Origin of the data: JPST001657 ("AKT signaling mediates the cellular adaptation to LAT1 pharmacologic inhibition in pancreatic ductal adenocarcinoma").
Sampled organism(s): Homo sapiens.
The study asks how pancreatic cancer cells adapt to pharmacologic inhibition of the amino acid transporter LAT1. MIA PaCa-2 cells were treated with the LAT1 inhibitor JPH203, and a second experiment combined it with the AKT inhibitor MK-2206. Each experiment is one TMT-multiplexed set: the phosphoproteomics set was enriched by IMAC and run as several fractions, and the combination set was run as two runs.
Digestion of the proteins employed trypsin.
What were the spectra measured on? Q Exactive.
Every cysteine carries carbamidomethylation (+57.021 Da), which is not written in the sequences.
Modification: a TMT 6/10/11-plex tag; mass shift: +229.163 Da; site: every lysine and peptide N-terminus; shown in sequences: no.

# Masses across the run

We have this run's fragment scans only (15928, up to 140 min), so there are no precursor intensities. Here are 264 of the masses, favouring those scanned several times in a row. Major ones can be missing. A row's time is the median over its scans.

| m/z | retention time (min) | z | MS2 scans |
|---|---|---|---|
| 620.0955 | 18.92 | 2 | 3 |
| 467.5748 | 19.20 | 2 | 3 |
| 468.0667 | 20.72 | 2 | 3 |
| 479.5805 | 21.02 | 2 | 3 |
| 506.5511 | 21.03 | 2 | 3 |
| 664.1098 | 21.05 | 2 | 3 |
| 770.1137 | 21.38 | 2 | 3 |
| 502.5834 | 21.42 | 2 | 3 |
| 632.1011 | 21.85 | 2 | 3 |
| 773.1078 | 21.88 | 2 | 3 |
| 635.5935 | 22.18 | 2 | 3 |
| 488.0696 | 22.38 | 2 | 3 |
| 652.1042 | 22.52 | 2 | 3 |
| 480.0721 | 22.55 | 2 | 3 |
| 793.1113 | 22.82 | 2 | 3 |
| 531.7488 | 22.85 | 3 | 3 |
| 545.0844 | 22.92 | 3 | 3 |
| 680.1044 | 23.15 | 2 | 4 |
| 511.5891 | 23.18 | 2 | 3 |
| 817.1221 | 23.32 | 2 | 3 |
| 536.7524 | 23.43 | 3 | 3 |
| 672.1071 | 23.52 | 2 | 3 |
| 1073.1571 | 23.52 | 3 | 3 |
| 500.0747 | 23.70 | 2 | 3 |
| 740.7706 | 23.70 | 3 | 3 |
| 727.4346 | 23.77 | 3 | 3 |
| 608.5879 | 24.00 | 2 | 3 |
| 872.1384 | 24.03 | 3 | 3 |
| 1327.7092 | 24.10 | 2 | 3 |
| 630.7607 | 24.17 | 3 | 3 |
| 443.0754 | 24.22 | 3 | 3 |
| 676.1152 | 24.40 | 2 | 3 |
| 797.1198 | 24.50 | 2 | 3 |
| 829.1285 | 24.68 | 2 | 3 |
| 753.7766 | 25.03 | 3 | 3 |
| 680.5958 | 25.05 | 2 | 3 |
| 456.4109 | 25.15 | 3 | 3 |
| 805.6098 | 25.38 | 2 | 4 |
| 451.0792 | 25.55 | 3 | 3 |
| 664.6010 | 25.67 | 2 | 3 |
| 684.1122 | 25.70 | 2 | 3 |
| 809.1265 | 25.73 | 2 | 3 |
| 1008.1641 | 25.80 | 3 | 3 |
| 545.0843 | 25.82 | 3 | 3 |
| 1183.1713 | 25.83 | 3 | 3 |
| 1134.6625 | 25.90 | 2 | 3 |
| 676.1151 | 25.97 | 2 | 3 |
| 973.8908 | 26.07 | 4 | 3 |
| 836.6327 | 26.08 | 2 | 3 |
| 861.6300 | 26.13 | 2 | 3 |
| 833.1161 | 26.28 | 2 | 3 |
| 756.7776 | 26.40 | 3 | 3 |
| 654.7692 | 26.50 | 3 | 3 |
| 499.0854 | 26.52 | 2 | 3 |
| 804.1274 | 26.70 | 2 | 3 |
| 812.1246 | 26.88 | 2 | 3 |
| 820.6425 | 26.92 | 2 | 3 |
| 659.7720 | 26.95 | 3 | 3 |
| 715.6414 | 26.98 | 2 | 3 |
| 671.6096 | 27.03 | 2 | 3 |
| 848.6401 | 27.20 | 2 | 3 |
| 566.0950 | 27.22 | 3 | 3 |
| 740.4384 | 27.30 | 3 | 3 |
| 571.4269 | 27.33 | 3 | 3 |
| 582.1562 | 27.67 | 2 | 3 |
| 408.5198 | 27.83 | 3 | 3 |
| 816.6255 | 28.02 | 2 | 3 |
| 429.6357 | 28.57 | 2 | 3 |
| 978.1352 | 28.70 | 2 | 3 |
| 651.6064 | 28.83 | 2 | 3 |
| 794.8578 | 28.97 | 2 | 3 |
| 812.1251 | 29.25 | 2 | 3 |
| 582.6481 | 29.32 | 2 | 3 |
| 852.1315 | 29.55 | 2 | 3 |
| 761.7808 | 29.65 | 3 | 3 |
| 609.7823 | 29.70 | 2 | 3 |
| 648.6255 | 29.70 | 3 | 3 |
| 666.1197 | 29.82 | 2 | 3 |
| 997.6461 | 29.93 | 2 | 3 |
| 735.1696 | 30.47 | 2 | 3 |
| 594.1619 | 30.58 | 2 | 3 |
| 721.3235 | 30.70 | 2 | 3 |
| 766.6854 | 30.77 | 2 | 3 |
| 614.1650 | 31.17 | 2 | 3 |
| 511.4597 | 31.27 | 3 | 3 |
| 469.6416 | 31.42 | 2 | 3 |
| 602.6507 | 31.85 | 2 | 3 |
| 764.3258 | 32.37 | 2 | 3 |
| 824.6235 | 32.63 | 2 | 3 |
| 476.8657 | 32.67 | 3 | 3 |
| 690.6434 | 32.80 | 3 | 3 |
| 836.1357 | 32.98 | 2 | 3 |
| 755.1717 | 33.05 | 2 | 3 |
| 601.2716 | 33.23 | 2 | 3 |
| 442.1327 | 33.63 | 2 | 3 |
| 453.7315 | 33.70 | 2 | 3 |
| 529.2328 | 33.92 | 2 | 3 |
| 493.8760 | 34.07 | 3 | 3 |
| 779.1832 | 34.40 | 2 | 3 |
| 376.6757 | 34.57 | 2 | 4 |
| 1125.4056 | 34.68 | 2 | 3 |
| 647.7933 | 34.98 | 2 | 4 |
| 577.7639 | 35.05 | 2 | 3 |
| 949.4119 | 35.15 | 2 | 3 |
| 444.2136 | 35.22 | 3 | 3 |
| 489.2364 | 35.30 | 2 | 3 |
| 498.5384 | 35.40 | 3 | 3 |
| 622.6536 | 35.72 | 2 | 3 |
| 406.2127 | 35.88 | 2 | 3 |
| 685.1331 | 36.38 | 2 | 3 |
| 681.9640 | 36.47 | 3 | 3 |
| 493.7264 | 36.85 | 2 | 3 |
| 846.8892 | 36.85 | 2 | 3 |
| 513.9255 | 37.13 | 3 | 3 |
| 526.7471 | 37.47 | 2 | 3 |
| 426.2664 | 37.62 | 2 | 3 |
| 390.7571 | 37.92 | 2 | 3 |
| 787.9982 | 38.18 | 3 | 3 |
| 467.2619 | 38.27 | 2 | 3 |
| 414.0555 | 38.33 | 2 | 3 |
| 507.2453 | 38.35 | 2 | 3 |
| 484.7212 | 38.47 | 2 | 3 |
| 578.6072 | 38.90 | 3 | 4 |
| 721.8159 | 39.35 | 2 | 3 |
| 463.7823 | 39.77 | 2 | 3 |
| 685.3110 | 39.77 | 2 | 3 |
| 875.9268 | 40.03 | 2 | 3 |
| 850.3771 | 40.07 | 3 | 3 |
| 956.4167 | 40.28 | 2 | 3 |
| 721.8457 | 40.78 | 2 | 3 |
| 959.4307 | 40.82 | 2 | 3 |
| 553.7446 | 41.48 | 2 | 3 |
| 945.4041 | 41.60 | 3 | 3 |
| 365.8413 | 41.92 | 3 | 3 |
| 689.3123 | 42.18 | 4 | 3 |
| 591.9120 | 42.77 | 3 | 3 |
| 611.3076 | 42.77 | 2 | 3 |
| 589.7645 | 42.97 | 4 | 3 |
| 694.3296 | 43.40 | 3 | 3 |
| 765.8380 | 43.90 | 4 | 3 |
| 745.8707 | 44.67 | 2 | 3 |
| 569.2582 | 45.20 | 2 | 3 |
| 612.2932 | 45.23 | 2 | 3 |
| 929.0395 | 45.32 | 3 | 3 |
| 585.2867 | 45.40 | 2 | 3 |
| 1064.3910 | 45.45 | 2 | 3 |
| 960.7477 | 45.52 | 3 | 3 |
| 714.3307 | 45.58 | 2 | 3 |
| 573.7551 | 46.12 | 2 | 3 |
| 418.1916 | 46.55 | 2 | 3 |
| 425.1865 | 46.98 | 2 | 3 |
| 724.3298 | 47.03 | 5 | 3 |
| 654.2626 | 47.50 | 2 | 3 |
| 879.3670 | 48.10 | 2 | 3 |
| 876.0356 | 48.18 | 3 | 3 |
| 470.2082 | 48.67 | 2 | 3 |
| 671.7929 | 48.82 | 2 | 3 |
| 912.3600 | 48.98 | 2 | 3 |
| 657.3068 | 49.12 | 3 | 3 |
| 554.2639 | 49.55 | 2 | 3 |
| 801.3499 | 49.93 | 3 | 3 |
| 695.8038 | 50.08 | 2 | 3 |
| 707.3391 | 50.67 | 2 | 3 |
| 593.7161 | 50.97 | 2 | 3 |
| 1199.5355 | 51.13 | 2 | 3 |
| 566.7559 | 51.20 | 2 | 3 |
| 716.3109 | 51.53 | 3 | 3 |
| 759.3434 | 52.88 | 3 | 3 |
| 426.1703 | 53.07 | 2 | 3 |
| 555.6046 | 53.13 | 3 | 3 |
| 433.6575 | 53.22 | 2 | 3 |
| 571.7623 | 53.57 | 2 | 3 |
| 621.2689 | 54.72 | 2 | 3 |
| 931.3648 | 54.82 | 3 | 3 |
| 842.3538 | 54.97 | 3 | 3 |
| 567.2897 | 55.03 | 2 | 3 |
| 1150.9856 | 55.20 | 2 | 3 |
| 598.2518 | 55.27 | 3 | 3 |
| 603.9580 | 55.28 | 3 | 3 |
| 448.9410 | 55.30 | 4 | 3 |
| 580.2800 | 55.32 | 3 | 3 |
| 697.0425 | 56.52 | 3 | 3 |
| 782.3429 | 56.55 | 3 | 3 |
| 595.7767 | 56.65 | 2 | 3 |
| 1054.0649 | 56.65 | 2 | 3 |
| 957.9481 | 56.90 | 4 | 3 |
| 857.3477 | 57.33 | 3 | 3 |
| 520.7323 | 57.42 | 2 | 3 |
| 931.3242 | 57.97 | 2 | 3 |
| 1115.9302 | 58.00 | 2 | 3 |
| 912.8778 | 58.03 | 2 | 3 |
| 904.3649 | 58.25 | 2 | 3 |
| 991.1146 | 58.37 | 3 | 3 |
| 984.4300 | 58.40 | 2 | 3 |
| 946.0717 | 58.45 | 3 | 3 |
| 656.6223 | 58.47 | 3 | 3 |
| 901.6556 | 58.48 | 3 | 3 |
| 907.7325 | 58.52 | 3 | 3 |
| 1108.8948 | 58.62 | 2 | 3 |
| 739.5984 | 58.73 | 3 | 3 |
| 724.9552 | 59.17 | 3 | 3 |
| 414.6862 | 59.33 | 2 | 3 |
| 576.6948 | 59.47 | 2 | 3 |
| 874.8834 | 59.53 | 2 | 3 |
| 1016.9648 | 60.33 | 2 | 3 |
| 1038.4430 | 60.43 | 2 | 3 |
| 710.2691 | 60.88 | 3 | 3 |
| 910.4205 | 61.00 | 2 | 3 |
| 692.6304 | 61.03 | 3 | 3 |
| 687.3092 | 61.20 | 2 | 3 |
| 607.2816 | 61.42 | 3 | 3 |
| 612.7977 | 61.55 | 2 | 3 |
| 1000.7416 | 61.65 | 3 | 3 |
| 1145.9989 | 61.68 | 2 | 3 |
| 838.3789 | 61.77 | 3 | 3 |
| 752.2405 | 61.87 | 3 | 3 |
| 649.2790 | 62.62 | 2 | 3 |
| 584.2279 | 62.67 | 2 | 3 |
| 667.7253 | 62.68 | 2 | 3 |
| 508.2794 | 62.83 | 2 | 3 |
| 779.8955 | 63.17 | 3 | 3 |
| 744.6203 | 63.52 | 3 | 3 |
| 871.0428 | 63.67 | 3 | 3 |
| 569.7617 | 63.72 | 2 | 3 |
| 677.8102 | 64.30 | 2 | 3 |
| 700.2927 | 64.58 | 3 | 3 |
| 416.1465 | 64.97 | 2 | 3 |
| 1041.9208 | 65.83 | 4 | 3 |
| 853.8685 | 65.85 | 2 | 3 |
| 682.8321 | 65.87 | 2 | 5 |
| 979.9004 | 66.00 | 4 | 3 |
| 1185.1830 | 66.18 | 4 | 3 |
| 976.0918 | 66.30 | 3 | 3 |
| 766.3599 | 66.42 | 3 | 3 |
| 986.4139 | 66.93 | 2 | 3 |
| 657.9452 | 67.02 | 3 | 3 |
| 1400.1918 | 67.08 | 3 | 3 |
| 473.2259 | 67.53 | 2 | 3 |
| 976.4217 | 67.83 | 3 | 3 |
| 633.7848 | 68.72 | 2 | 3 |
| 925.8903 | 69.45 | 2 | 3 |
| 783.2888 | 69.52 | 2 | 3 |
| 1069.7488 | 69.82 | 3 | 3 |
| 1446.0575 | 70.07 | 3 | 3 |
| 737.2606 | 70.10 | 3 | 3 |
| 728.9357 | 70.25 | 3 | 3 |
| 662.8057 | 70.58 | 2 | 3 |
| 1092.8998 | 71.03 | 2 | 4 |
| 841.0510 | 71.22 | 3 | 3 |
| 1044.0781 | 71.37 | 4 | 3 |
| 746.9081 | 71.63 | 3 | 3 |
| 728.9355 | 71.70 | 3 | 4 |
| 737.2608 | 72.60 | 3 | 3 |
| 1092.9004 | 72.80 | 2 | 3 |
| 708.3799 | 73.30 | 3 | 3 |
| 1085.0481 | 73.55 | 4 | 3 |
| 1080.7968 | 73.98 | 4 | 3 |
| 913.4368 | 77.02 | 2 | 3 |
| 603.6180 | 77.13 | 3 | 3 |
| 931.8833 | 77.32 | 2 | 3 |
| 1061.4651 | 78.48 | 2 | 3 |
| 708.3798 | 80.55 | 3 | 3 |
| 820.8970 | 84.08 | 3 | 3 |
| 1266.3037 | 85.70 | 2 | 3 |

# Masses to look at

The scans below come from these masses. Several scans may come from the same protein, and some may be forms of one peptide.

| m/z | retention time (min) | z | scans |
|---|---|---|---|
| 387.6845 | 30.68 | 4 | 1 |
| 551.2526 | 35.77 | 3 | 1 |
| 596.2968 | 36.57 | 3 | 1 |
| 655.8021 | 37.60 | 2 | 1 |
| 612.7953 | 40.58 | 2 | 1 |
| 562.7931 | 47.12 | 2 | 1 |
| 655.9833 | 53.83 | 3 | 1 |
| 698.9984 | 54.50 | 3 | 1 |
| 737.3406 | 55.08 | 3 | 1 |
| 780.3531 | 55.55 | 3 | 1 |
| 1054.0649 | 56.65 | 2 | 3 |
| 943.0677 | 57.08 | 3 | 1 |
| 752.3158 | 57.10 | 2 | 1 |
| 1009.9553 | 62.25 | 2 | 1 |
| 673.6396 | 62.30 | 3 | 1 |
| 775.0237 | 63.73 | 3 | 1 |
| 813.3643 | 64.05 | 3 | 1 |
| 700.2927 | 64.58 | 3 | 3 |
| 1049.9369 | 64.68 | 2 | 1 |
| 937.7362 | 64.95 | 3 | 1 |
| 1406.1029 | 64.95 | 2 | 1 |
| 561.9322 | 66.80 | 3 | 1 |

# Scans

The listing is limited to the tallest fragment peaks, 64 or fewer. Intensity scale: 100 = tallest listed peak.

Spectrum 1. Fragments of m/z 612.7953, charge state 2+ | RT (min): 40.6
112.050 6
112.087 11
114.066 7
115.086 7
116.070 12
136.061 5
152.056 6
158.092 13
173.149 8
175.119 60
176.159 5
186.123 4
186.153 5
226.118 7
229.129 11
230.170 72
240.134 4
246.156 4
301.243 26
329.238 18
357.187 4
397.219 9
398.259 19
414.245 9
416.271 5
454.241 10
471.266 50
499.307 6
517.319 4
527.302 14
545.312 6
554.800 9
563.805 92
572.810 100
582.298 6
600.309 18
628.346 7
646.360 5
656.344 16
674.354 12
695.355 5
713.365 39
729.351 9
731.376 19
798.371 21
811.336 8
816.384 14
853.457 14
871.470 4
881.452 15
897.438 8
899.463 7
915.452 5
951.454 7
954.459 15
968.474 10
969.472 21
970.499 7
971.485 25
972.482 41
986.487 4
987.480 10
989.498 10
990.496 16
Interpreted peaks: 175.119 (y1+); 246.156 (y2+); 414.245 (y4+); 471.266 (y5+); 600.309 (y6+); 729.351 (y7+); 329.238 (b1+); 811.336 (b5+); 158.092 (y1-NH3+); 229.129 (y2-NH3+); 397.219 (y4-NH3+); 454.241 (y5-NH3+); 582.298 (y6-H2O+); 798.371 (y8-H3PO4+); 398.259 (b2-H3PO4+); 527.302 (b3-H3PO4+); 656.344 (b4-H3PO4+); 713.365 (b5-H3PO4+); 881.452 (b7-H3PO4+); 301.243 (a1+); 563.805 (p-H3PO4++); 226.118 (internal GPA); 240.134 (internal PAA); 112.087 (Imm-R-NH3); 230.170 (tag ion)
Potential peptides:
1. VS(+79.97)EEGPAAR - 0.99
Protein: Protein scribble homolog (SCRIB, Q14160)

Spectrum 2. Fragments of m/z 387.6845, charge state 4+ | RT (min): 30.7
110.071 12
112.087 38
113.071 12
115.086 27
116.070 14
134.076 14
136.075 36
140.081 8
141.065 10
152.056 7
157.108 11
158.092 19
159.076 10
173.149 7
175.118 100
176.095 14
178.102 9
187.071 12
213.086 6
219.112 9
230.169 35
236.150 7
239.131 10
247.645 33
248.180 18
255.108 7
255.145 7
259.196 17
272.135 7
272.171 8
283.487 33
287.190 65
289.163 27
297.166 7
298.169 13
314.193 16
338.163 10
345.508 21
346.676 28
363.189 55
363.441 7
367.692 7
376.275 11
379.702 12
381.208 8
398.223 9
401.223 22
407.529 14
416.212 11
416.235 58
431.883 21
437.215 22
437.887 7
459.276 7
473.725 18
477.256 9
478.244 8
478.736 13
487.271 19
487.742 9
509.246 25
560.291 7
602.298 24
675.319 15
Interpreted peaks: 175.118 (y1+); 247.645 (y3++); 287.190 (b1+); 416.235 (b2+); 487.271 (b3+); 602.298 (b4+); 379.702 (b5++); 437.215 (b6++); 157.108 (y1-H2O+); 158.092 (y1-NH3+); 314.193 (y2-NH3+); 477.256 (y3-NH3+); 239.131 (y3-NH3++); 289.163 (y4-H3PO4++); 346.676 (y5-H3PO4++); 398.223 (b2-H2O+); 478.736 (b7-H3PO4++); 259.196 (a1+); 459.276 (a3+); 363.189 (p-H3PO4++++); 159.076 (internal AD-CO); 187.071 (internal AD); 272.135 (internal DR); 112.087 (Imm-R-NH3); 136.075 (Imm-Y); 230.169 (tag ion); 363.441 (p-H3PO4++++ 13C)
Potential peptides:
1. GEADRDT(+79.97)YRR - 0.99
Protein: Small ribosomal subunit protein eS10 (RPS10, P46783)

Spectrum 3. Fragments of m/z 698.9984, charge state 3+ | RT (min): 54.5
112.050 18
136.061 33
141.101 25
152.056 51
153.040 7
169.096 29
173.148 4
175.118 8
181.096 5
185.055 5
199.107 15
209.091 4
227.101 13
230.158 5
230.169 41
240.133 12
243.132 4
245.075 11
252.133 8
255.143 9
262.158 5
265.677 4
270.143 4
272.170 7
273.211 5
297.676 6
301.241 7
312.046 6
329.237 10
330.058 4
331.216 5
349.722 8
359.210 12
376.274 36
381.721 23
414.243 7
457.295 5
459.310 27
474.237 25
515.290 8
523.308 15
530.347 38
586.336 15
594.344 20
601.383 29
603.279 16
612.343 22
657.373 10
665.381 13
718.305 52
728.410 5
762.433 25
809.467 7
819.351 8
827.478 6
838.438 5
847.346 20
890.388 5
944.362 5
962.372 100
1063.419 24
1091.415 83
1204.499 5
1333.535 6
Interpreted peaks: 376.274 (y1+); 523.308 (y2+); 262.158 (y2++); 594.344 (y3+); 297.676 (y3++); 665.381 (y4+); 762.433 (y5+); 381.721 (y5++); 359.210 (b1+); 474.237 (b2+); 603.279 (b3+); 718.305 (b4+); 847.346 (b5+); 962.372 (b6+); 1091.415 (b7+); 1204.499 (b8+); 1333.535 (b9+); 459.310 (y2-CH4SO+); 230.158 (y2-CH4SO++); 530.347 (y3-CH4SO+); 265.677 (y3-CH4SO++); 601.383 (y4-CH4SO+); 349.722 (y5-CH4SO++); 827.478 (y6-CH4SO+); 944.362 (b6-H2O+); 331.216 (a1+); 819.351 (a5+); 1063.419 (a7+); 141.101 (internal PA-CO); 169.096 (internal PA); 199.107 (internal EP-CO); 209.091 (internal EP-H2O); 227.101 (internal EP); 240.133 (internal PAA); 243.132 (internal EI); 245.075 (internal DE); 230.169 (tag ion)
Potential peptides:
1. EDEDEDEIEPAAM(+15.99)K - 0.99
Protein: Nucleolin (NCL, P19338)

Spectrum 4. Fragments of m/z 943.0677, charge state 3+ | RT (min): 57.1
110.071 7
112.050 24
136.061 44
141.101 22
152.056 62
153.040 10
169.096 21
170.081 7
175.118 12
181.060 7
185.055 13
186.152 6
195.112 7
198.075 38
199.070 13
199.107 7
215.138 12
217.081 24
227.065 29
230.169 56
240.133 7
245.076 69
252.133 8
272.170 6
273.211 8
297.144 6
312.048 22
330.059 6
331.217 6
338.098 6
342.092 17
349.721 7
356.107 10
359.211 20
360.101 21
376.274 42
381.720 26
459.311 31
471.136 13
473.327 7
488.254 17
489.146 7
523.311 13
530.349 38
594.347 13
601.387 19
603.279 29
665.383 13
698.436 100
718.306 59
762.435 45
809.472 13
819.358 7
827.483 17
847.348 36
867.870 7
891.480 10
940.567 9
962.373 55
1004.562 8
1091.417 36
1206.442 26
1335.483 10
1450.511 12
Relative to scan 3, this peptide measures about 732.21 Da heavier. Shared peaks include scan 3's b1+, y1+, y2+, y3+, y4+, y5+ and y5++. Moved by the same mass: that scan's b2+ to 1206.442 (b8+ here), b3+ to 1335.483 (b9+ here), b4+ to 1450.511 (b10+ here).
Interpreted peaks: 376.274 (y1+); 523.311 (y2+); 594.347 (y3+); 665.383 (y4+); 762.435 (y5+); 381.720 (y5++); 891.480 (y6+); 1004.562 (y7+); 359.211 (b1+); 488.254 (b2+); 603.279 (b3+); 718.306 (b4+); 847.348 (b5+); 962.373 (b6+); 1091.417 (b7+); 1206.442 (b8+); 1335.483 (b9+); 1450.511 (b10+); 459.311 (y2-CH4SO+); 530.349 (y3-CH4SO+); 601.387 (y4-CH4SO+); 698.436 (y5-CH4SO+); 349.721 (y5-CH4SO++); 827.483 (y6-CH4SO+); 940.567 (y7-CH4SO+); 331.217 (a1+); 819.358 (a5+); 240.133 (internal PAA); 342.092 (internal EDD-H2O); 360.101 (internal EDD); 489.146 (internal EDDE); 230.169 (tag ion)
Potential peptides:
1. EEDDEDEDEDEDEIEPAAM(+15.99)K - 0.99
Protein: Nucleolin (NCL, P19338)

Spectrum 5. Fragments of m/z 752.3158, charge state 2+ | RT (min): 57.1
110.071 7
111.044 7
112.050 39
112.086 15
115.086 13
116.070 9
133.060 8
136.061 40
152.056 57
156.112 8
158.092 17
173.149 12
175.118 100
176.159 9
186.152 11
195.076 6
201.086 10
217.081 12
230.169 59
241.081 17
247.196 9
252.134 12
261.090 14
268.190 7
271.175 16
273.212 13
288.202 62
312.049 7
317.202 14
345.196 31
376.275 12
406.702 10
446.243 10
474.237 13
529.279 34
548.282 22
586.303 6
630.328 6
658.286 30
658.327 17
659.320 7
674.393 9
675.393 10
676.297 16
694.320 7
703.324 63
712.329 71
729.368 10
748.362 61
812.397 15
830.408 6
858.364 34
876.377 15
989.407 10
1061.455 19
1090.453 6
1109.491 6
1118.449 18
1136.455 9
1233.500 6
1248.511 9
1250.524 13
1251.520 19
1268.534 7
Interpreted peaks: 175.118 (y1+); 288.202 (y2+); 548.282 (y4+); 748.362 (y6+); 345.196 (b1+); 474.237 (b2+); 158.092 (y1-NH3+); 271.175 (y2-NH3+); 659.320 (y5-H2O+); 1061.455 (y9-H3PO4+); 658.286 (b4-H3PO4+); 858.364 (b6-H3PO4+); 989.407 (b7-H3PO4+); 1118.449 (b8-H3PO4+); 317.202 (a1+); 446.243 (a2+); 703.324 (p-H3PO4++); 201.086 (internal AE); 261.090 (internal EM); 112.086 (Imm-R-NH3); 230.169 (tag ion)
Potential peptides:
1. DES(+79.97)DAEMELR - 0.99
Protein: Very-long-chain (3R)-3-hydroxyacyl-CoA dehydratase 3 (HACD3, Q9P035)

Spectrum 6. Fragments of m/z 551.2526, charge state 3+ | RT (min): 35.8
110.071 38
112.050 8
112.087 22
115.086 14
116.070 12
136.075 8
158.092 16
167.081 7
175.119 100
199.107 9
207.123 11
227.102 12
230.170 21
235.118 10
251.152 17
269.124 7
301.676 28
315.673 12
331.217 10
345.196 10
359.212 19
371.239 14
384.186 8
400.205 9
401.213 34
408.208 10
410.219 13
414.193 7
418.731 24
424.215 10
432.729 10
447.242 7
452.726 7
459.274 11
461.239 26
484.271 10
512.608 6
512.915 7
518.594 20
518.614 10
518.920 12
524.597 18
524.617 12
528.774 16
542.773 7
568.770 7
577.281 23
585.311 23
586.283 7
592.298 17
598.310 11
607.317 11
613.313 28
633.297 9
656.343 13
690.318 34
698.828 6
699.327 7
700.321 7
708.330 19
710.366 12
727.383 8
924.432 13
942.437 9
Interpreted peaks: 175.119 (y1+); 401.213 (y3+); 345.196 (b1+); 251.152 (b2++); 315.673 (b3++); 432.729 (b5++); 461.239 (b6++); 542.773 (b7++); 158.092 (y1-NH3+); 384.186 (y3-NH3+); 633.297 (y5-H3PO4+); 690.318 (y6-H3PO4+); 414.193 (y7-H3PO4++); 924.432 (y8-H3PO4+); 484.271 (b2-NH3+); 613.313 (b3-NH3+); 710.366 (b4-NH3+); 424.215 (b5-NH3++); 452.726 (b6-NH3++); 577.281 (b8-H3PO4++); 518.594 (p-H3PO4+++); 199.107 (internal EP-CO); 207.123 (internal PH-CO); 227.102 (internal EP); 235.118 (internal PH); 110.071 (Imm-H); 112.087 (Imm-R-NH3); 136.075 (Imm-Y); 230.170 (tag ion)
Potential peptides:
1. DREPHGYS(+79.97)PER - 0.99
Protein: Fibrosin-1-like protein (FBRSL1, Q9HCM7)

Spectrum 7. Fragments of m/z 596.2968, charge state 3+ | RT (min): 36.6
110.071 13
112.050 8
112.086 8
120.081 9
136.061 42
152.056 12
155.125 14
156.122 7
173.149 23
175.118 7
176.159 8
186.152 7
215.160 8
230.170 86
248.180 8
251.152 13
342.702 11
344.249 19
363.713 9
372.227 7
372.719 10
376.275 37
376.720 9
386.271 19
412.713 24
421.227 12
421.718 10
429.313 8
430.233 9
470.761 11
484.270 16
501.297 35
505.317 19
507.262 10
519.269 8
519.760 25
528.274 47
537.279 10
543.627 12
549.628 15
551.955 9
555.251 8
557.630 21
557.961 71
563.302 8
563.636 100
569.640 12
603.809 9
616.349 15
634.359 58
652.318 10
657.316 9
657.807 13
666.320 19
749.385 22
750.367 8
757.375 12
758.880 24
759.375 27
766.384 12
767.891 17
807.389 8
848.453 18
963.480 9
Interpreted peaks: 376.275 (y1+); 505.317 (y2+); 634.359 (y3+); 749.385 (y4+); 848.453 (y5+); 963.480 (y6+); 386.271 (b1+); 501.297 (b2+); 251.152 (b2++); 616.349 (y3-H2O+); 652.318 (y9-H3PO4++); 484.270 (b2-NH3+); 363.713 (b4-H3PO4++); 421.227 (b5-H3PO4++); 470.761 (b6-H3PO4++); 528.274 (b7-H3PO4++); 657.316 (b9-H3PO4++); 563.636 (p-H3PO4+++); 112.086 (Imm-R-NH3); 230.170 (tag ion)
Potential peptides:
1. RDS(+79.97)RDVDEEK - 0.99
Protein: Ankyrin-1 (ANK1, P16157)

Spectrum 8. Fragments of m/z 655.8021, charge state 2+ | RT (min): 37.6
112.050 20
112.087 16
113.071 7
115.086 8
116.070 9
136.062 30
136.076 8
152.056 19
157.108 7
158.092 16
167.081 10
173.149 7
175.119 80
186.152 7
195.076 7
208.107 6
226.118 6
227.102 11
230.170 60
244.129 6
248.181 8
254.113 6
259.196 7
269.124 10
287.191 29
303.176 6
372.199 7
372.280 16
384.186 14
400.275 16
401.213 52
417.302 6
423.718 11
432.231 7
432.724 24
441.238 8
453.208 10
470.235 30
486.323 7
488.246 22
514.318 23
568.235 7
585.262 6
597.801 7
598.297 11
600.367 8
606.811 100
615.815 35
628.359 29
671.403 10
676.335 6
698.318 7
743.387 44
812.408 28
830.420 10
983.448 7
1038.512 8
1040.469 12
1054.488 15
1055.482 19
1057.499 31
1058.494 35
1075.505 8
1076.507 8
Interpreted peaks: 175.119 (y1+); 401.213 (y3+); 287.191 (b1+); 400.275 (b2+); 514.318 (b3+); 628.359 (b4+); 743.387 (b5+); 157.108 (y1-H2O+); 158.092 (y1-NH3+); 384.186 (y3-NH3+); 470.235 (y4-H3PO4+); 585.262 (y5-H3PO4+); 812.408 (b6-H3PO4+); 1038.512 (b8-H3PO4+); 259.196 (a1+); 372.280 (a2+); 486.323 (a3+); 600.367 (a4+); 606.811 (p-H3PO4++); 227.102 (internal PE); 112.087 (Imm-R-NH3); 230.170 (tag ion)
Potential peptides:
1. GLNNDS(+79.97)PER - 0.99
Protein: SLIT-ROBO Rho GTPase-activating protein 1 (SRGAP1, Q7Z6B7)

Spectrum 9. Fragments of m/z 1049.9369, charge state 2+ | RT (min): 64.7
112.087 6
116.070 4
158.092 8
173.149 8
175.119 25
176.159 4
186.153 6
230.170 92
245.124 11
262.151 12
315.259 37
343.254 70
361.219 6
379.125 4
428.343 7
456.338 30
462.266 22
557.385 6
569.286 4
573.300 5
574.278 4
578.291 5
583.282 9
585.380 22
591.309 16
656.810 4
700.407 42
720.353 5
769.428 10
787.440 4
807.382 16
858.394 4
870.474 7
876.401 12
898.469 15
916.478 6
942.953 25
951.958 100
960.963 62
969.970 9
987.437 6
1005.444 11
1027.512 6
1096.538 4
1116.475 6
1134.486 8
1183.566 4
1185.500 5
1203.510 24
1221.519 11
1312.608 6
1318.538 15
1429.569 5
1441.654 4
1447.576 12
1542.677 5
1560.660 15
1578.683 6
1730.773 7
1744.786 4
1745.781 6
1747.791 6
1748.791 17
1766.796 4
Interpreted peaks: 175.119 (y1+); 262.151 (y2+); 361.219 (y3+); 462.266 (y4+); 591.309 (y5+); 720.353 (y6+); 807.382 (y7+); 343.254 (b1+); 456.338 (b2+); 585.380 (b3+); 700.407 (b4+); 158.092 (y1-NH3+); 245.124 (y2-NH3+); 573.300 (y5-H2O+); 574.278 (y5-NH3+); 876.401 (y8-H3PO4+); 1005.444 (y9-H3PO4+); 1134.486 (y10-H3PO4+); 769.428 (b5-H3PO4+); 898.469 (b6-H3PO4+); 1027.512 (b7-H3PO4+); 315.259 (a1+); 428.343 (a2+); 557.385 (a3+); 112.087 (Imm-R-NH3); 230.170 (tag ion)
Potential peptides:
1. LLEDS(+79.97)EES(+79.97)SEETVSR - 0.95
Protein: Pre-mRNA-splicing factor ATP-dependent RNA helicase DHX16 (DHX16, O60231)

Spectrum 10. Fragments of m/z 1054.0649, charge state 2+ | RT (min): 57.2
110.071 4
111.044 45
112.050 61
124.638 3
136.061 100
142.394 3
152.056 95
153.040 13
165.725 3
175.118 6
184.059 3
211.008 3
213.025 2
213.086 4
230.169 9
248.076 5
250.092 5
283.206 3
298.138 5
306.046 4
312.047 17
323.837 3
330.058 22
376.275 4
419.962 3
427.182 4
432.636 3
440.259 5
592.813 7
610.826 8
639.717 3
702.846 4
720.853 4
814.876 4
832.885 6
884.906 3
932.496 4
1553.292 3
Interpreted peaks: none
Potential peptides: unknown

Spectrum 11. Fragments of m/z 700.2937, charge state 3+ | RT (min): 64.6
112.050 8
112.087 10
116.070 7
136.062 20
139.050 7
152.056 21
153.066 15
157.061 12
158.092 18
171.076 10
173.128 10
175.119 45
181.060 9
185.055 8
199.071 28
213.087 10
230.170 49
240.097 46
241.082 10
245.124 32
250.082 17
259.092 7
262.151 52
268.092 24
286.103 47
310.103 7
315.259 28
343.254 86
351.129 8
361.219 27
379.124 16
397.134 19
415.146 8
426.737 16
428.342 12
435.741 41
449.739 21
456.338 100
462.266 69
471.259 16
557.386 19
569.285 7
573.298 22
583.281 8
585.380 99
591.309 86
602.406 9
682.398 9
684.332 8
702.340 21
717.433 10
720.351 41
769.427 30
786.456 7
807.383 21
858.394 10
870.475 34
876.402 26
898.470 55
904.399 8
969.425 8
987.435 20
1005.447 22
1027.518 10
Same neutral mass as scan 9, in a different charge state and at about the same time. The peaks in common include scan 9's b3+, y1+, y2+, y3+, y4+, y5+, y6+ and y7+.
Interpreted peaks: 175.119 (y1+); 262.151 (y2+); 361.219 (y3+); 462.266 (y4+); 591.309 (y5+); 720.351 (y6+); 807.383 (y7+); 343.254 (b1+); 456.338 (b2+); 585.380 (b3+); 158.092 (y1-NH3+); 245.124 (y2-NH3+); 573.298 (y5-H2O+); 702.340 (y6-H2O+); 876.402 (y8-H3PO4+); 1005.447 (y9-H3PO4+); 682.398 (b4-H2O+); 769.427 (b5-H3PO4+); 898.470 (b6-H3PO4+); 1027.518 (b7-H3PO4+); 315.259 (a1+); 428.342 (a2+); 557.386 (a3+); 241.082 (internal EE-H2O); 259.092 (internal EE); 112.087 (Imm-R-NH3); 230.170 (tag ion)
Potential peptides:
1. LLEDS(+79.97)EES(+79.97)SEETVSR - 0.95
Protein: Pre-mRNA-splicing factor ATP-dependent RNA helicase DHX16 (DHX16, O60231)

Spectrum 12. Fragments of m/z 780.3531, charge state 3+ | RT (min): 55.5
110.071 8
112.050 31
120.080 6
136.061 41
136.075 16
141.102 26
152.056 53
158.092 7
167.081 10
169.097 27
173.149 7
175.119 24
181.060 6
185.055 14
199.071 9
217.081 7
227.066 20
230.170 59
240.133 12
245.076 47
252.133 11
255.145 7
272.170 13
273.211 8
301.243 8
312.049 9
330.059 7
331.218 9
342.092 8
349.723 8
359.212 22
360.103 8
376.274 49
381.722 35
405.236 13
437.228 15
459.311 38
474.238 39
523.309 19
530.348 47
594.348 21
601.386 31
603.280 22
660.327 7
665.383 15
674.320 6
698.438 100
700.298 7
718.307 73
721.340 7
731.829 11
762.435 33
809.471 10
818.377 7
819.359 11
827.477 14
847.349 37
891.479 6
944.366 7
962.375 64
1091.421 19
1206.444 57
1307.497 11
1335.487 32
Against scan 3, the neutral mass is about 244.06 Da heavier. Shared peaks include scan 3's b6+, b7+, y1+, y2+, y3+, y4+, y5+ and y5++.
Interpreted peaks: 376.274 (y1+); 523.309 (y2+); 594.348 (y3+); 665.383 (y4+); 762.435 (y5+); 381.722 (y5++); 891.479 (y6+); 359.212 (b1+); 474.238 (b2+); 603.280 (b3+); 718.307 (b4+); 847.349 (b5+); 962.375 (b6+); 1091.421 (b7+); 1206.444 (b8+); 1335.487 (b9+); 459.311 (y2-CH4SO+); 530.348 (y3-CH4SO+); 601.386 (y4-CH4SO+); 698.438 (y5-CH4SO+); 349.723 (y5-CH4SO++); 827.477 (y6-CH4SO+); 700.298 (b4-H2O+); 944.366 (b6-H2O+); 331.218 (a1+); 819.359 (a5+); 1307.497 (a9+); 141.102 (internal PA-CO); 169.097 (internal PA); 217.081 (internal DE-CO); 227.066 (internal DE-H2O); 240.133 (internal PAA); 245.076 (internal DE); 342.092 (internal DED-H2O); 360.103 (internal DED); 230.170 (tag ion)
Potential peptides:
1. EDEDEDEDEIEPAAM(+15.99)K - 0.99
Protein: Nucleolin (NCL, P19338)

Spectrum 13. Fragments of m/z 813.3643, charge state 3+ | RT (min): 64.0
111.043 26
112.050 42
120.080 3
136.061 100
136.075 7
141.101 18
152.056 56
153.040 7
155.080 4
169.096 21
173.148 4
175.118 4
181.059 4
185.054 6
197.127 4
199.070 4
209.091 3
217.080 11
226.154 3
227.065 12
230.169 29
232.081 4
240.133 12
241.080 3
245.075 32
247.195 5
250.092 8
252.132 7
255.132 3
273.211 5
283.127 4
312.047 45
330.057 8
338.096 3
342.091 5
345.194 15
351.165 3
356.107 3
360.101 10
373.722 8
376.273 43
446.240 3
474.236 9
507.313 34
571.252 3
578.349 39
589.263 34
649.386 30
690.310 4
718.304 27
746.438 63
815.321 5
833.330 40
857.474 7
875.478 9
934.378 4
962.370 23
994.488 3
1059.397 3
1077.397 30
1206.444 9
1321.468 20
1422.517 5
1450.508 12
Interpreted peaks: 376.273 (y1+); 507.313 (y2+); 578.349 (y3+); 649.386 (y4+); 746.438 (y5+); 373.722 (y5++); 875.478 (y6+); 345.194 (b1+); 474.236 (b2+); 589.263 (b3+); 718.304 (b4+); 833.330 (b5+); 962.370 (b6+); 1077.397 (b7+); 1206.444 (b8+); 1321.468 (b9+); 1450.508 (b10+); 857.474 (y6-H2O+); 571.252 (b3-H2O+); 815.321 (b5-H2O+); 1059.397 (b7-H2O+); 446.240 (a2+); 690.310 (a4+); 934.378 (a6+); 1422.517 (a10+); 141.101 (internal PA-CO); 169.096 (internal PA); 217.080 (internal ED-CO); 227.065 (internal ED-H2O); 240.133 (internal PAA); 245.075 (internal ED); 342.091 (internal DED-H2O); 360.101 (internal DED); 230.169 (tag ion)
Potential peptides:
1. DEDEDEDEDEIEPAAMK - 0.99
Protein: Nucleolin (NCL, P19338)

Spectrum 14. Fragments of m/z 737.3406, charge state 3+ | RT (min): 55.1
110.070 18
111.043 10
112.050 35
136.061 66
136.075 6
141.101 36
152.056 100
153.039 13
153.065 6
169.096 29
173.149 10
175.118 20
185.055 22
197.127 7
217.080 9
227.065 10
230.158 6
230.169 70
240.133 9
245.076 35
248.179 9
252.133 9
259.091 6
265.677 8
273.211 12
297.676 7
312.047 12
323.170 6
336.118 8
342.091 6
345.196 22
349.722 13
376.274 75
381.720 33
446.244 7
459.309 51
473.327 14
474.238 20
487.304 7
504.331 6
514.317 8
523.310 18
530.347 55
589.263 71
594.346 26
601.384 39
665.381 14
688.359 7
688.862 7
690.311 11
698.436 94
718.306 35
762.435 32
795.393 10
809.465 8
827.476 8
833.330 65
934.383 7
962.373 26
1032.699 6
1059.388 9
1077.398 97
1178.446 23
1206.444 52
Compared with scan 3, this peptide measures about 115.03 Da heavier. The peaks in common include scan 3's y1+, y2+, y3+, y3++, y4+, y5+ and y5++. Shifted by that mass: scan 3's b1+ to 474.238 (b2+ here), b2+ to 589.263 (b3+ here), b3+ to 718.306 (b4+ here), b4+ to 833.330 (b5+ here), b5+ to 962.373 (b6+ here).
Interpreted peaks: 376.274 (y1+); 523.310 (y2+); 594.346 (y3+); 297.676 (y3++); 665.381 (y4+); 762.435 (y5+); 381.720 (y5++); 446.244 (y6++); 345.196 (b1+); 474.238 (b2+); 589.263 (b3+); 718.306 (b4+); 833.330 (b5+); 962.373 (b6+); 1077.398 (b7+); 1206.444 (b8+); 459.309 (y2-CH4SO+); 530.347 (y3-CH4SO+); 265.677 (y3-CH4SO++); 601.384 (y4-CH4SO+); 698.436 (y5-CH4SO+); 349.722 (y5-CH4SO++); 827.476 (y6-CH4SO+); 1059.388 (b7-H2O+); 690.311 (a4+); 934.383 (a6+); 1178.446 (a8+); 240.133 (internal PAA); 230.169 (tag ion)
Potential peptides:
1. DEDEDEDEIEPAAM(+15.99)K - 0.99
Protein: Nucleolin (NCL, P19338)

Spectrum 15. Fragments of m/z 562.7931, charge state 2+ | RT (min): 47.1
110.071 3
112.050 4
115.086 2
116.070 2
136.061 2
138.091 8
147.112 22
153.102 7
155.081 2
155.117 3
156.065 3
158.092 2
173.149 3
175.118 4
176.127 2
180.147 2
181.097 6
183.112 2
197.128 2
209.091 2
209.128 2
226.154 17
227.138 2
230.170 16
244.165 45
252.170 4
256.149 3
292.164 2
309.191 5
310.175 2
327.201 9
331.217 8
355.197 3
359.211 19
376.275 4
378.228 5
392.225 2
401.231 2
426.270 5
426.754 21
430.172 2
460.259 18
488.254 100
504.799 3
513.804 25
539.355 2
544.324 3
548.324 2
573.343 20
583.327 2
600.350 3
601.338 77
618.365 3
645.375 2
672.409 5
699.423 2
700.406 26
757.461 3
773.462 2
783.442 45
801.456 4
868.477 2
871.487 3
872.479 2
Interpreted peaks: 175.118 (y1+); 359.211 (b1+); 488.254 (b2+); 601.338 (b3+); 158.092 (y1-NH3+); 583.327 (b3-H2O+); 331.217 (a1+); 460.259 (a2+); 573.343 (a3+); 230.170 (tag ion)
Potential peptides:
1. EELAYDR - 0.50
Protein: Membrane protein MLC1 (MLC1, Q15049), if the peptide is right

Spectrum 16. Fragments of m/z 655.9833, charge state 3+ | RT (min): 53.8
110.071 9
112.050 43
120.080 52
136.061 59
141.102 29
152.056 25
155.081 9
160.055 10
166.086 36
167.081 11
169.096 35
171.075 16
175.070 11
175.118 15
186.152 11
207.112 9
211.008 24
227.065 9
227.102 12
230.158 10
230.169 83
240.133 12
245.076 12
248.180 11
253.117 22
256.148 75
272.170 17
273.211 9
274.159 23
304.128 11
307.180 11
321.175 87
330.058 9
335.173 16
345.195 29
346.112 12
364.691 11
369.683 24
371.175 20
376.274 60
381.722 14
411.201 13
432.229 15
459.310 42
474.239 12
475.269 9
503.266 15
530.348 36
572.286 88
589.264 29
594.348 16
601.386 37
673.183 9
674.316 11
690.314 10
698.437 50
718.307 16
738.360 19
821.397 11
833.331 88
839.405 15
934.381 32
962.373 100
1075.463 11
Relative to scan 3, the neutral mass is about 129.05 Da lighter. Recurring here: scan 3's y1+, y3+ and y5++. Shifted by that mass: that scan's b2+ to 345.195 (b1+ here), b3+ to 474.239 (b2+ here), b4+ to 589.264 (b3+ here), b5+ to 718.307 (b4+ here), b6+ to 833.331 (b5+ here).
Interpreted peaks: 376.274 (y1+); 594.348 (y3+); 381.722 (y5++); 345.195 (b1+); 474.239 (b2+); 589.264 (b3+); 718.307 (b4+); 833.331 (b5+); 962.373 (b6+); 1075.463 (b7+); 459.310 (y2-CH4SO+); 530.348 (y3-CH4SO+); 601.386 (y4-CH4SO+); 698.437 (y5-CH4SO+); 690.314 (a4+); 934.381 (a6+); 240.133 (internal PAA); 230.169 (tag ion)
Potential peptides:
1. DEDEDEIEPAAM(+15.99)K - 0.99
Protein: Nucleolin (NCL, P19338)

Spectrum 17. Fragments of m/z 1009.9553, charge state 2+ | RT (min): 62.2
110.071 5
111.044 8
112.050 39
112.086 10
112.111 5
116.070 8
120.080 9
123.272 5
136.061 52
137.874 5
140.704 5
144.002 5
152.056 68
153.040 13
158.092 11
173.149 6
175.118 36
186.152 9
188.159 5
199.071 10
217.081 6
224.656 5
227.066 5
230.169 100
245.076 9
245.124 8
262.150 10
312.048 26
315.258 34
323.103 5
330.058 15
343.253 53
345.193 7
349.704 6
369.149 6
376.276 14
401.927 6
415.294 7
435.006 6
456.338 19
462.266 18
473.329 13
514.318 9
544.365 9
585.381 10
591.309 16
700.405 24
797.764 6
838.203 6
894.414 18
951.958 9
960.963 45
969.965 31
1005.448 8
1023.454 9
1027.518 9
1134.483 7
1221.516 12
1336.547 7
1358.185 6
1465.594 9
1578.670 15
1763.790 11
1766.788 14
Against scan 9, the neutral mass is about 79.96 Da lighter. Shared peaks include scan 9's b1+, b2+, b3+, b4+, y1+, y2+, y4+ and y5+.
Interpreted peaks: 175.118 (y1+); 262.150 (y2+); 462.266 (y4+); 591.309 (y5+); 894.414 (y8+); 1023.454 (y9+); 343.253 (b1+); 456.338 (b2+); 585.381 (b3+); 700.405 (b4+); 158.092 (y1-NH3+); 245.124 (y2-NH3+); 1005.448 (y9-H2O+); 1134.483 (y10-H2O+); 1221.516 (y11-H3PO4+); 1336.547 (y12-H3PO4+); 1465.594 (y13-H3PO4+); 1578.670 (y14-H3PO4+); 1027.518 (b7-H3PO4+); 315.258 (a1+); 960.963 (p-H3PO4++); 112.086 (Imm-R-NH3); 230.169 (tag ion)
Potential peptides:
1. LLEDS(+79.97)EESSEETVSR - 0.99
Protein: Pre-mRNA-splicing factor ATP-dependent RNA helicase DHX16 (DHX16, O60231)

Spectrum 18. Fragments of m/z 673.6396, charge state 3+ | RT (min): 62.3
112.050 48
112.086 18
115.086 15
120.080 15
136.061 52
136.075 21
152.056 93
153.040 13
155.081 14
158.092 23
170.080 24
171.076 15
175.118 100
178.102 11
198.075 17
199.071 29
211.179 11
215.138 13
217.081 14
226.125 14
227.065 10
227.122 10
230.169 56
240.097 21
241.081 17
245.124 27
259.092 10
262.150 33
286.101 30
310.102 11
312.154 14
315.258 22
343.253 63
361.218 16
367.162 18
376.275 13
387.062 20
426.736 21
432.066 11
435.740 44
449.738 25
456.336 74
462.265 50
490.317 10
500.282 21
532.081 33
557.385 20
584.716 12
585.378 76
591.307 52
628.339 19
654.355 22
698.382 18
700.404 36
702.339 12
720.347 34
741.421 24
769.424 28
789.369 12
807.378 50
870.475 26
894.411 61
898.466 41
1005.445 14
The same neutral mass as scan 17, in a different charge state and at about the same time. Recurring here: that scan's b2+, b3+, b4+, y1+, y2+, y4+, y5+ and y8+.
Interpreted peaks: 175.118 (y1+); 262.150 (y2+); 361.218 (y3+); 462.265 (y4+); 591.307 (y5+); 720.347 (y6+); 807.378 (y7+); 894.411 (y8+); 343.253 (b1+); 456.336 (b2+); 585.378 (b3+); 700.404 (b4+); 158.092 (y1-NH3+); 245.124 (y2-NH3+); 702.339 (y6-H2O+); 789.369 (y7-H2O+); 1005.445 (y9-H2O+); 769.424 (b5-H3PO4+); 898.466 (b6-H3PO4+); 315.258 (a1+); 557.385 (a3+); 199.071 (internal ES-H2O); 217.081 (internal ES); 241.081 (internal EE-H2O); 259.092 (internal EE); 112.086 (Imm-R-NH3); 230.169 (tag ion)
Potential peptides:
1. LLEDS(+79.97)EESSEETVSR - 0.99
Protein: Pre-mRNA-splicing factor ATP-dependent RNA helicase DHX16 (DHX16, O60231)

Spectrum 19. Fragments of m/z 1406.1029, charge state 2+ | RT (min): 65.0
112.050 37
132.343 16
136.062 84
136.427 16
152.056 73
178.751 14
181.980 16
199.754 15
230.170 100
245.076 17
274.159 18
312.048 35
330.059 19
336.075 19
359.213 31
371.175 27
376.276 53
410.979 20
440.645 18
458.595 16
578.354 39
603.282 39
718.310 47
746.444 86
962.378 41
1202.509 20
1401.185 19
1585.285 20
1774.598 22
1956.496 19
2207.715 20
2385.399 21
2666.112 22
Against scan 4, the neutral mass is about 15.99 Da lighter. Recurring here: that scan's b1+, b3+, b4+, b6+ and y1+. Shifted by that mass: that scan's y3+ to 578.354, y5+ to 746.444.
Interpreted peaks: 376.276 (y1+); 578.354 (y3+); 746.444 (y5+); 359.213 (b1+); 603.282 (b3+); 718.310 (b4+); 962.378 (b6+); 371.175 (internal PAAM); 230.170 (tag ion)
Potential peptides:
1. EEDDEDEDEDEDEIEPAAMK - 0.90
Protein: Nucleolin (NCL, P19338)

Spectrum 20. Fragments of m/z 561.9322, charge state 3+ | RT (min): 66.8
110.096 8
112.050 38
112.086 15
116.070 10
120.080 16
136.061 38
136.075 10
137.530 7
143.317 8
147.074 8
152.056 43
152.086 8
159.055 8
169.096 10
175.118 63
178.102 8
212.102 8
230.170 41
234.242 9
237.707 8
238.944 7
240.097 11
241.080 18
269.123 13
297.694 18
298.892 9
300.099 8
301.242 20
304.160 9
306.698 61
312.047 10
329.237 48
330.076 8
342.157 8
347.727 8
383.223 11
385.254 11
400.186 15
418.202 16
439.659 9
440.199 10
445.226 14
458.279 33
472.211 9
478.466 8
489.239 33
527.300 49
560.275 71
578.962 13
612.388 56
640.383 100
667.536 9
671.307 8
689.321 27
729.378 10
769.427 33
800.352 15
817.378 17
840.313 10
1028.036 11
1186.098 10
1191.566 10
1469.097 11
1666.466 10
Interpreted peaks: 175.118 (y1+); 304.160 (y2+); 418.202 (y3+); 489.239 (y4+); 560.275 (y5+); 689.321 (y6+); 817.378 (y7+); 329.237 (b1+); 458.279 (b2+); 472.211 (y4-NH3+); 671.307 (y6-H2O+); 800.352 (y7-NH3+); 527.300 (b3-H3PO4+); 640.383 (b4-H3PO4+); 769.427 (b5-H3PO4+); 301.242 (a1+); 112.086 (Imm-R-NH3); 230.170 (tag ion)
Potential peptides:
1. VES(+79.97)LEQEAANER - 0.99
Protein: Amyloid-beta precursor protein (APP, P05067)

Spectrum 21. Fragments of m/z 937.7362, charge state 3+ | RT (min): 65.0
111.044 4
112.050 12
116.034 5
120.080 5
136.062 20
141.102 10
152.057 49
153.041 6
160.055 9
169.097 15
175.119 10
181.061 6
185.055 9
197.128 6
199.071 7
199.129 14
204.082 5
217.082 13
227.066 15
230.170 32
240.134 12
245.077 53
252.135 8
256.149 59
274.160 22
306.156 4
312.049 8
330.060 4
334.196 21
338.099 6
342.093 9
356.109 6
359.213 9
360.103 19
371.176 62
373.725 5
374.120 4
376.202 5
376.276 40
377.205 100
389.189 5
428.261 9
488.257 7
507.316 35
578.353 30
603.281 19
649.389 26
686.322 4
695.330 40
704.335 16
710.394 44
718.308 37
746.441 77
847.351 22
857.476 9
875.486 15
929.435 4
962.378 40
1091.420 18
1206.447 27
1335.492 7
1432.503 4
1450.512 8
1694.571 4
Same neutral mass as scan 19, at another charge and at about the same time. Recurring here: scan 19's b1+, b3+, b4+, b6+, y1+, y3+ and y5+.
Interpreted peaks: 376.276 (y1+); 507.316 (y2+); 578.353 (y3+); 649.389 (y4+); 746.441 (y5+); 373.725 (y5++); 875.486 (y6+); 359.213 (b1+); 488.257 (b2+); 603.281 (b3+); 718.308 (b4+); 847.351 (b5+); 962.378 (b6+); 1091.420 (b7+); 1206.447 (b8+); 1335.492 (b9+); 1450.512 (b10+); 1694.571 (b12+); 857.476 (y6-H2O+); 1432.503 (b10-H2O+); 240.134 (internal PAA); 342.093 (internal EDD-H2O); 356.109 (internal EDE-H2O); 360.103 (internal EDD); 371.176 (internal PAAM); 374.120 (internal EDE); 230.170 (tag ion)
Potential peptides:
1. EEDDEDEDEDEDEIEPAAMK - 0.99
Protein: Nucleolin (NCL, P19338)

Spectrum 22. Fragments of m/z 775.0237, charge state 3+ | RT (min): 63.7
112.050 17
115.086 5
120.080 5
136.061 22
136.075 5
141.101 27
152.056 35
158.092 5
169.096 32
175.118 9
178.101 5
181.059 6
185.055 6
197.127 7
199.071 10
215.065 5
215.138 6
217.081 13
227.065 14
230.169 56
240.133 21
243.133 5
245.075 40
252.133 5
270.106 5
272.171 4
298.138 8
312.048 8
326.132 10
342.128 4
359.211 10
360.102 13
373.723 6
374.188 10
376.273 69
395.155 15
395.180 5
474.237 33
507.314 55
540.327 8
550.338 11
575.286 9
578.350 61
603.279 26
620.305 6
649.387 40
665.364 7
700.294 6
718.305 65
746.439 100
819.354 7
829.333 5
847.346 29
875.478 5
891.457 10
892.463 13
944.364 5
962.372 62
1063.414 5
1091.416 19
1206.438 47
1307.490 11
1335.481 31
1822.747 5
Relative to scan 12, the neutral mass is about 15.99 Da lighter. The peaks in common include scan 12's b3+, b4+, b5+, b6+, b7+, b8+, b9+ and y1+. Shifted by that mass, divided by the ion's charge: that scan's y2+ to 507.314, y3+ to 578.350, y4+ to 649.387, y5+ to 746.439, y5++ to 373.723.
Interpreted peaks: 376.273 (y1+); 507.314 (y2+); 578.350 (y3+); 649.387 (y4+); 746.439 (y5+); 373.723 (y5++); 875.478 (y6+); 359.211 (b1+); 474.237 (b2+); 603.279 (b3+); 718.305 (b4+); 847.346 (b5+); 962.372 (b6+); 1091.416 (b7+); 1206.438 (b8+); 1335.481 (b9+); 700.294 (b4-H2O+); 829.333 (b5-H2O+); 944.364 (b6-H2O+); 575.286 (a3+); 819.354 (a5+); 1063.414 (a7+); 1307.490 (a9+); 141.101 (internal PA-CO); 169.096 (internal PA); 215.138 (internal EI-CO); 217.081 (internal DE-CO); 227.065 (internal DE-H2O); 240.133 (internal PAA); 243.133 (internal EI); 245.075 (internal DE); 298.138 (internal EPA); 360.102 (internal DED); 230.169 (tag ion)
Potential peptides:
1. EDEDEDEDEIEPAAMK - 0.99
Protein: Nucleolin (NCL, P19338)

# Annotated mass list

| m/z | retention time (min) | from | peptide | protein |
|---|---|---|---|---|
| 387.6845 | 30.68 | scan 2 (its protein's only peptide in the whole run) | GEADRDT(+79.97)YRR | RPS10 (rests on one peptide) |
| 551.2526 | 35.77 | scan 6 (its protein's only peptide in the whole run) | DREPHGYS(+79.97)PER | FBRSL1 (rests on one peptide) |
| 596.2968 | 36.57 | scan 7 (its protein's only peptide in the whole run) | RDS(+79.97)RDVDEEK | ANK1 (rests on one peptide) |
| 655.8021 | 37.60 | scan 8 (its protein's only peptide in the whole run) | GLNNDS(+79.97)PER | SRGAP1 (rests on one peptide) |
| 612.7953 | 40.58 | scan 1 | VS(+79.97)EEGPAAR | SCRIB |
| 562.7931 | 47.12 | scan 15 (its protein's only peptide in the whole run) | EELAYDR (uncertain) | MLC1, if the peptide is right (rests on one peptide) |
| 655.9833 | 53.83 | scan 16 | DEDEDEIEPAAM(+15.99)K | NCL |
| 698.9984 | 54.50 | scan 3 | EDEDEDEIEPAAM(+15.99)K | NCL |
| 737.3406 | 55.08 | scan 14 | DEDEDEDEIEPAAM(+15.99)K | NCL |
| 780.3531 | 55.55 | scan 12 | EDEDEDEDEIEPAAM(+15.99)K | NCL |
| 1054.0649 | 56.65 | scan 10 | unassigned | - |
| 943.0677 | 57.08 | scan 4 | EEDDEDEDEDEDEIEPAAM(+15.99)K | NCL |
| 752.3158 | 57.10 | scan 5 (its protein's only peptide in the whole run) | DES(+79.97)DAEMELR | HACD3 (rests on one peptide) |
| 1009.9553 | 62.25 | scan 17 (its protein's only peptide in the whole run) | LLEDS(+79.97)EESSEETVSR | DHX16 (rests on one peptide) |
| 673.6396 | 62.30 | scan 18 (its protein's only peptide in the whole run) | LLEDS(+79.97)EESSEETVSR | DHX16 (rests on one peptide) |
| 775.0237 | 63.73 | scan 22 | EDEDEDEDEIEPAAMK | NCL |
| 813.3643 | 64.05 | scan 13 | DEDEDEDEDEIEPAAMK | NCL |
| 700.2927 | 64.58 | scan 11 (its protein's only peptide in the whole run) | LLEDS(+79.97)EES(+79.97)SEETVSR | DHX16 (rests on one peptide) |
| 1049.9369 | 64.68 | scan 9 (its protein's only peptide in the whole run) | LLEDS(+79.97)EES(+79.97)SEETVSR | DHX16 (rests on one peptide) |
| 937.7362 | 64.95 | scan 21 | EEDDEDEDEDEDEIEPAAMK | NCL |
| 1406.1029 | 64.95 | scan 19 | EEDDEDEDEDEDEIEPAAMK | NCL |
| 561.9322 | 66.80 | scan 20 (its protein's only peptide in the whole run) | VES(+79.97)LEQEAANER | APP (rests on one peptide) |

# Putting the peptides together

- Scans 3, 4, 12, 13, 14, 16, 19, 21 and 22: 6 peptides of Nucleolin (NCL, P19338). These scans cover residues 157-176 of its 710 residues.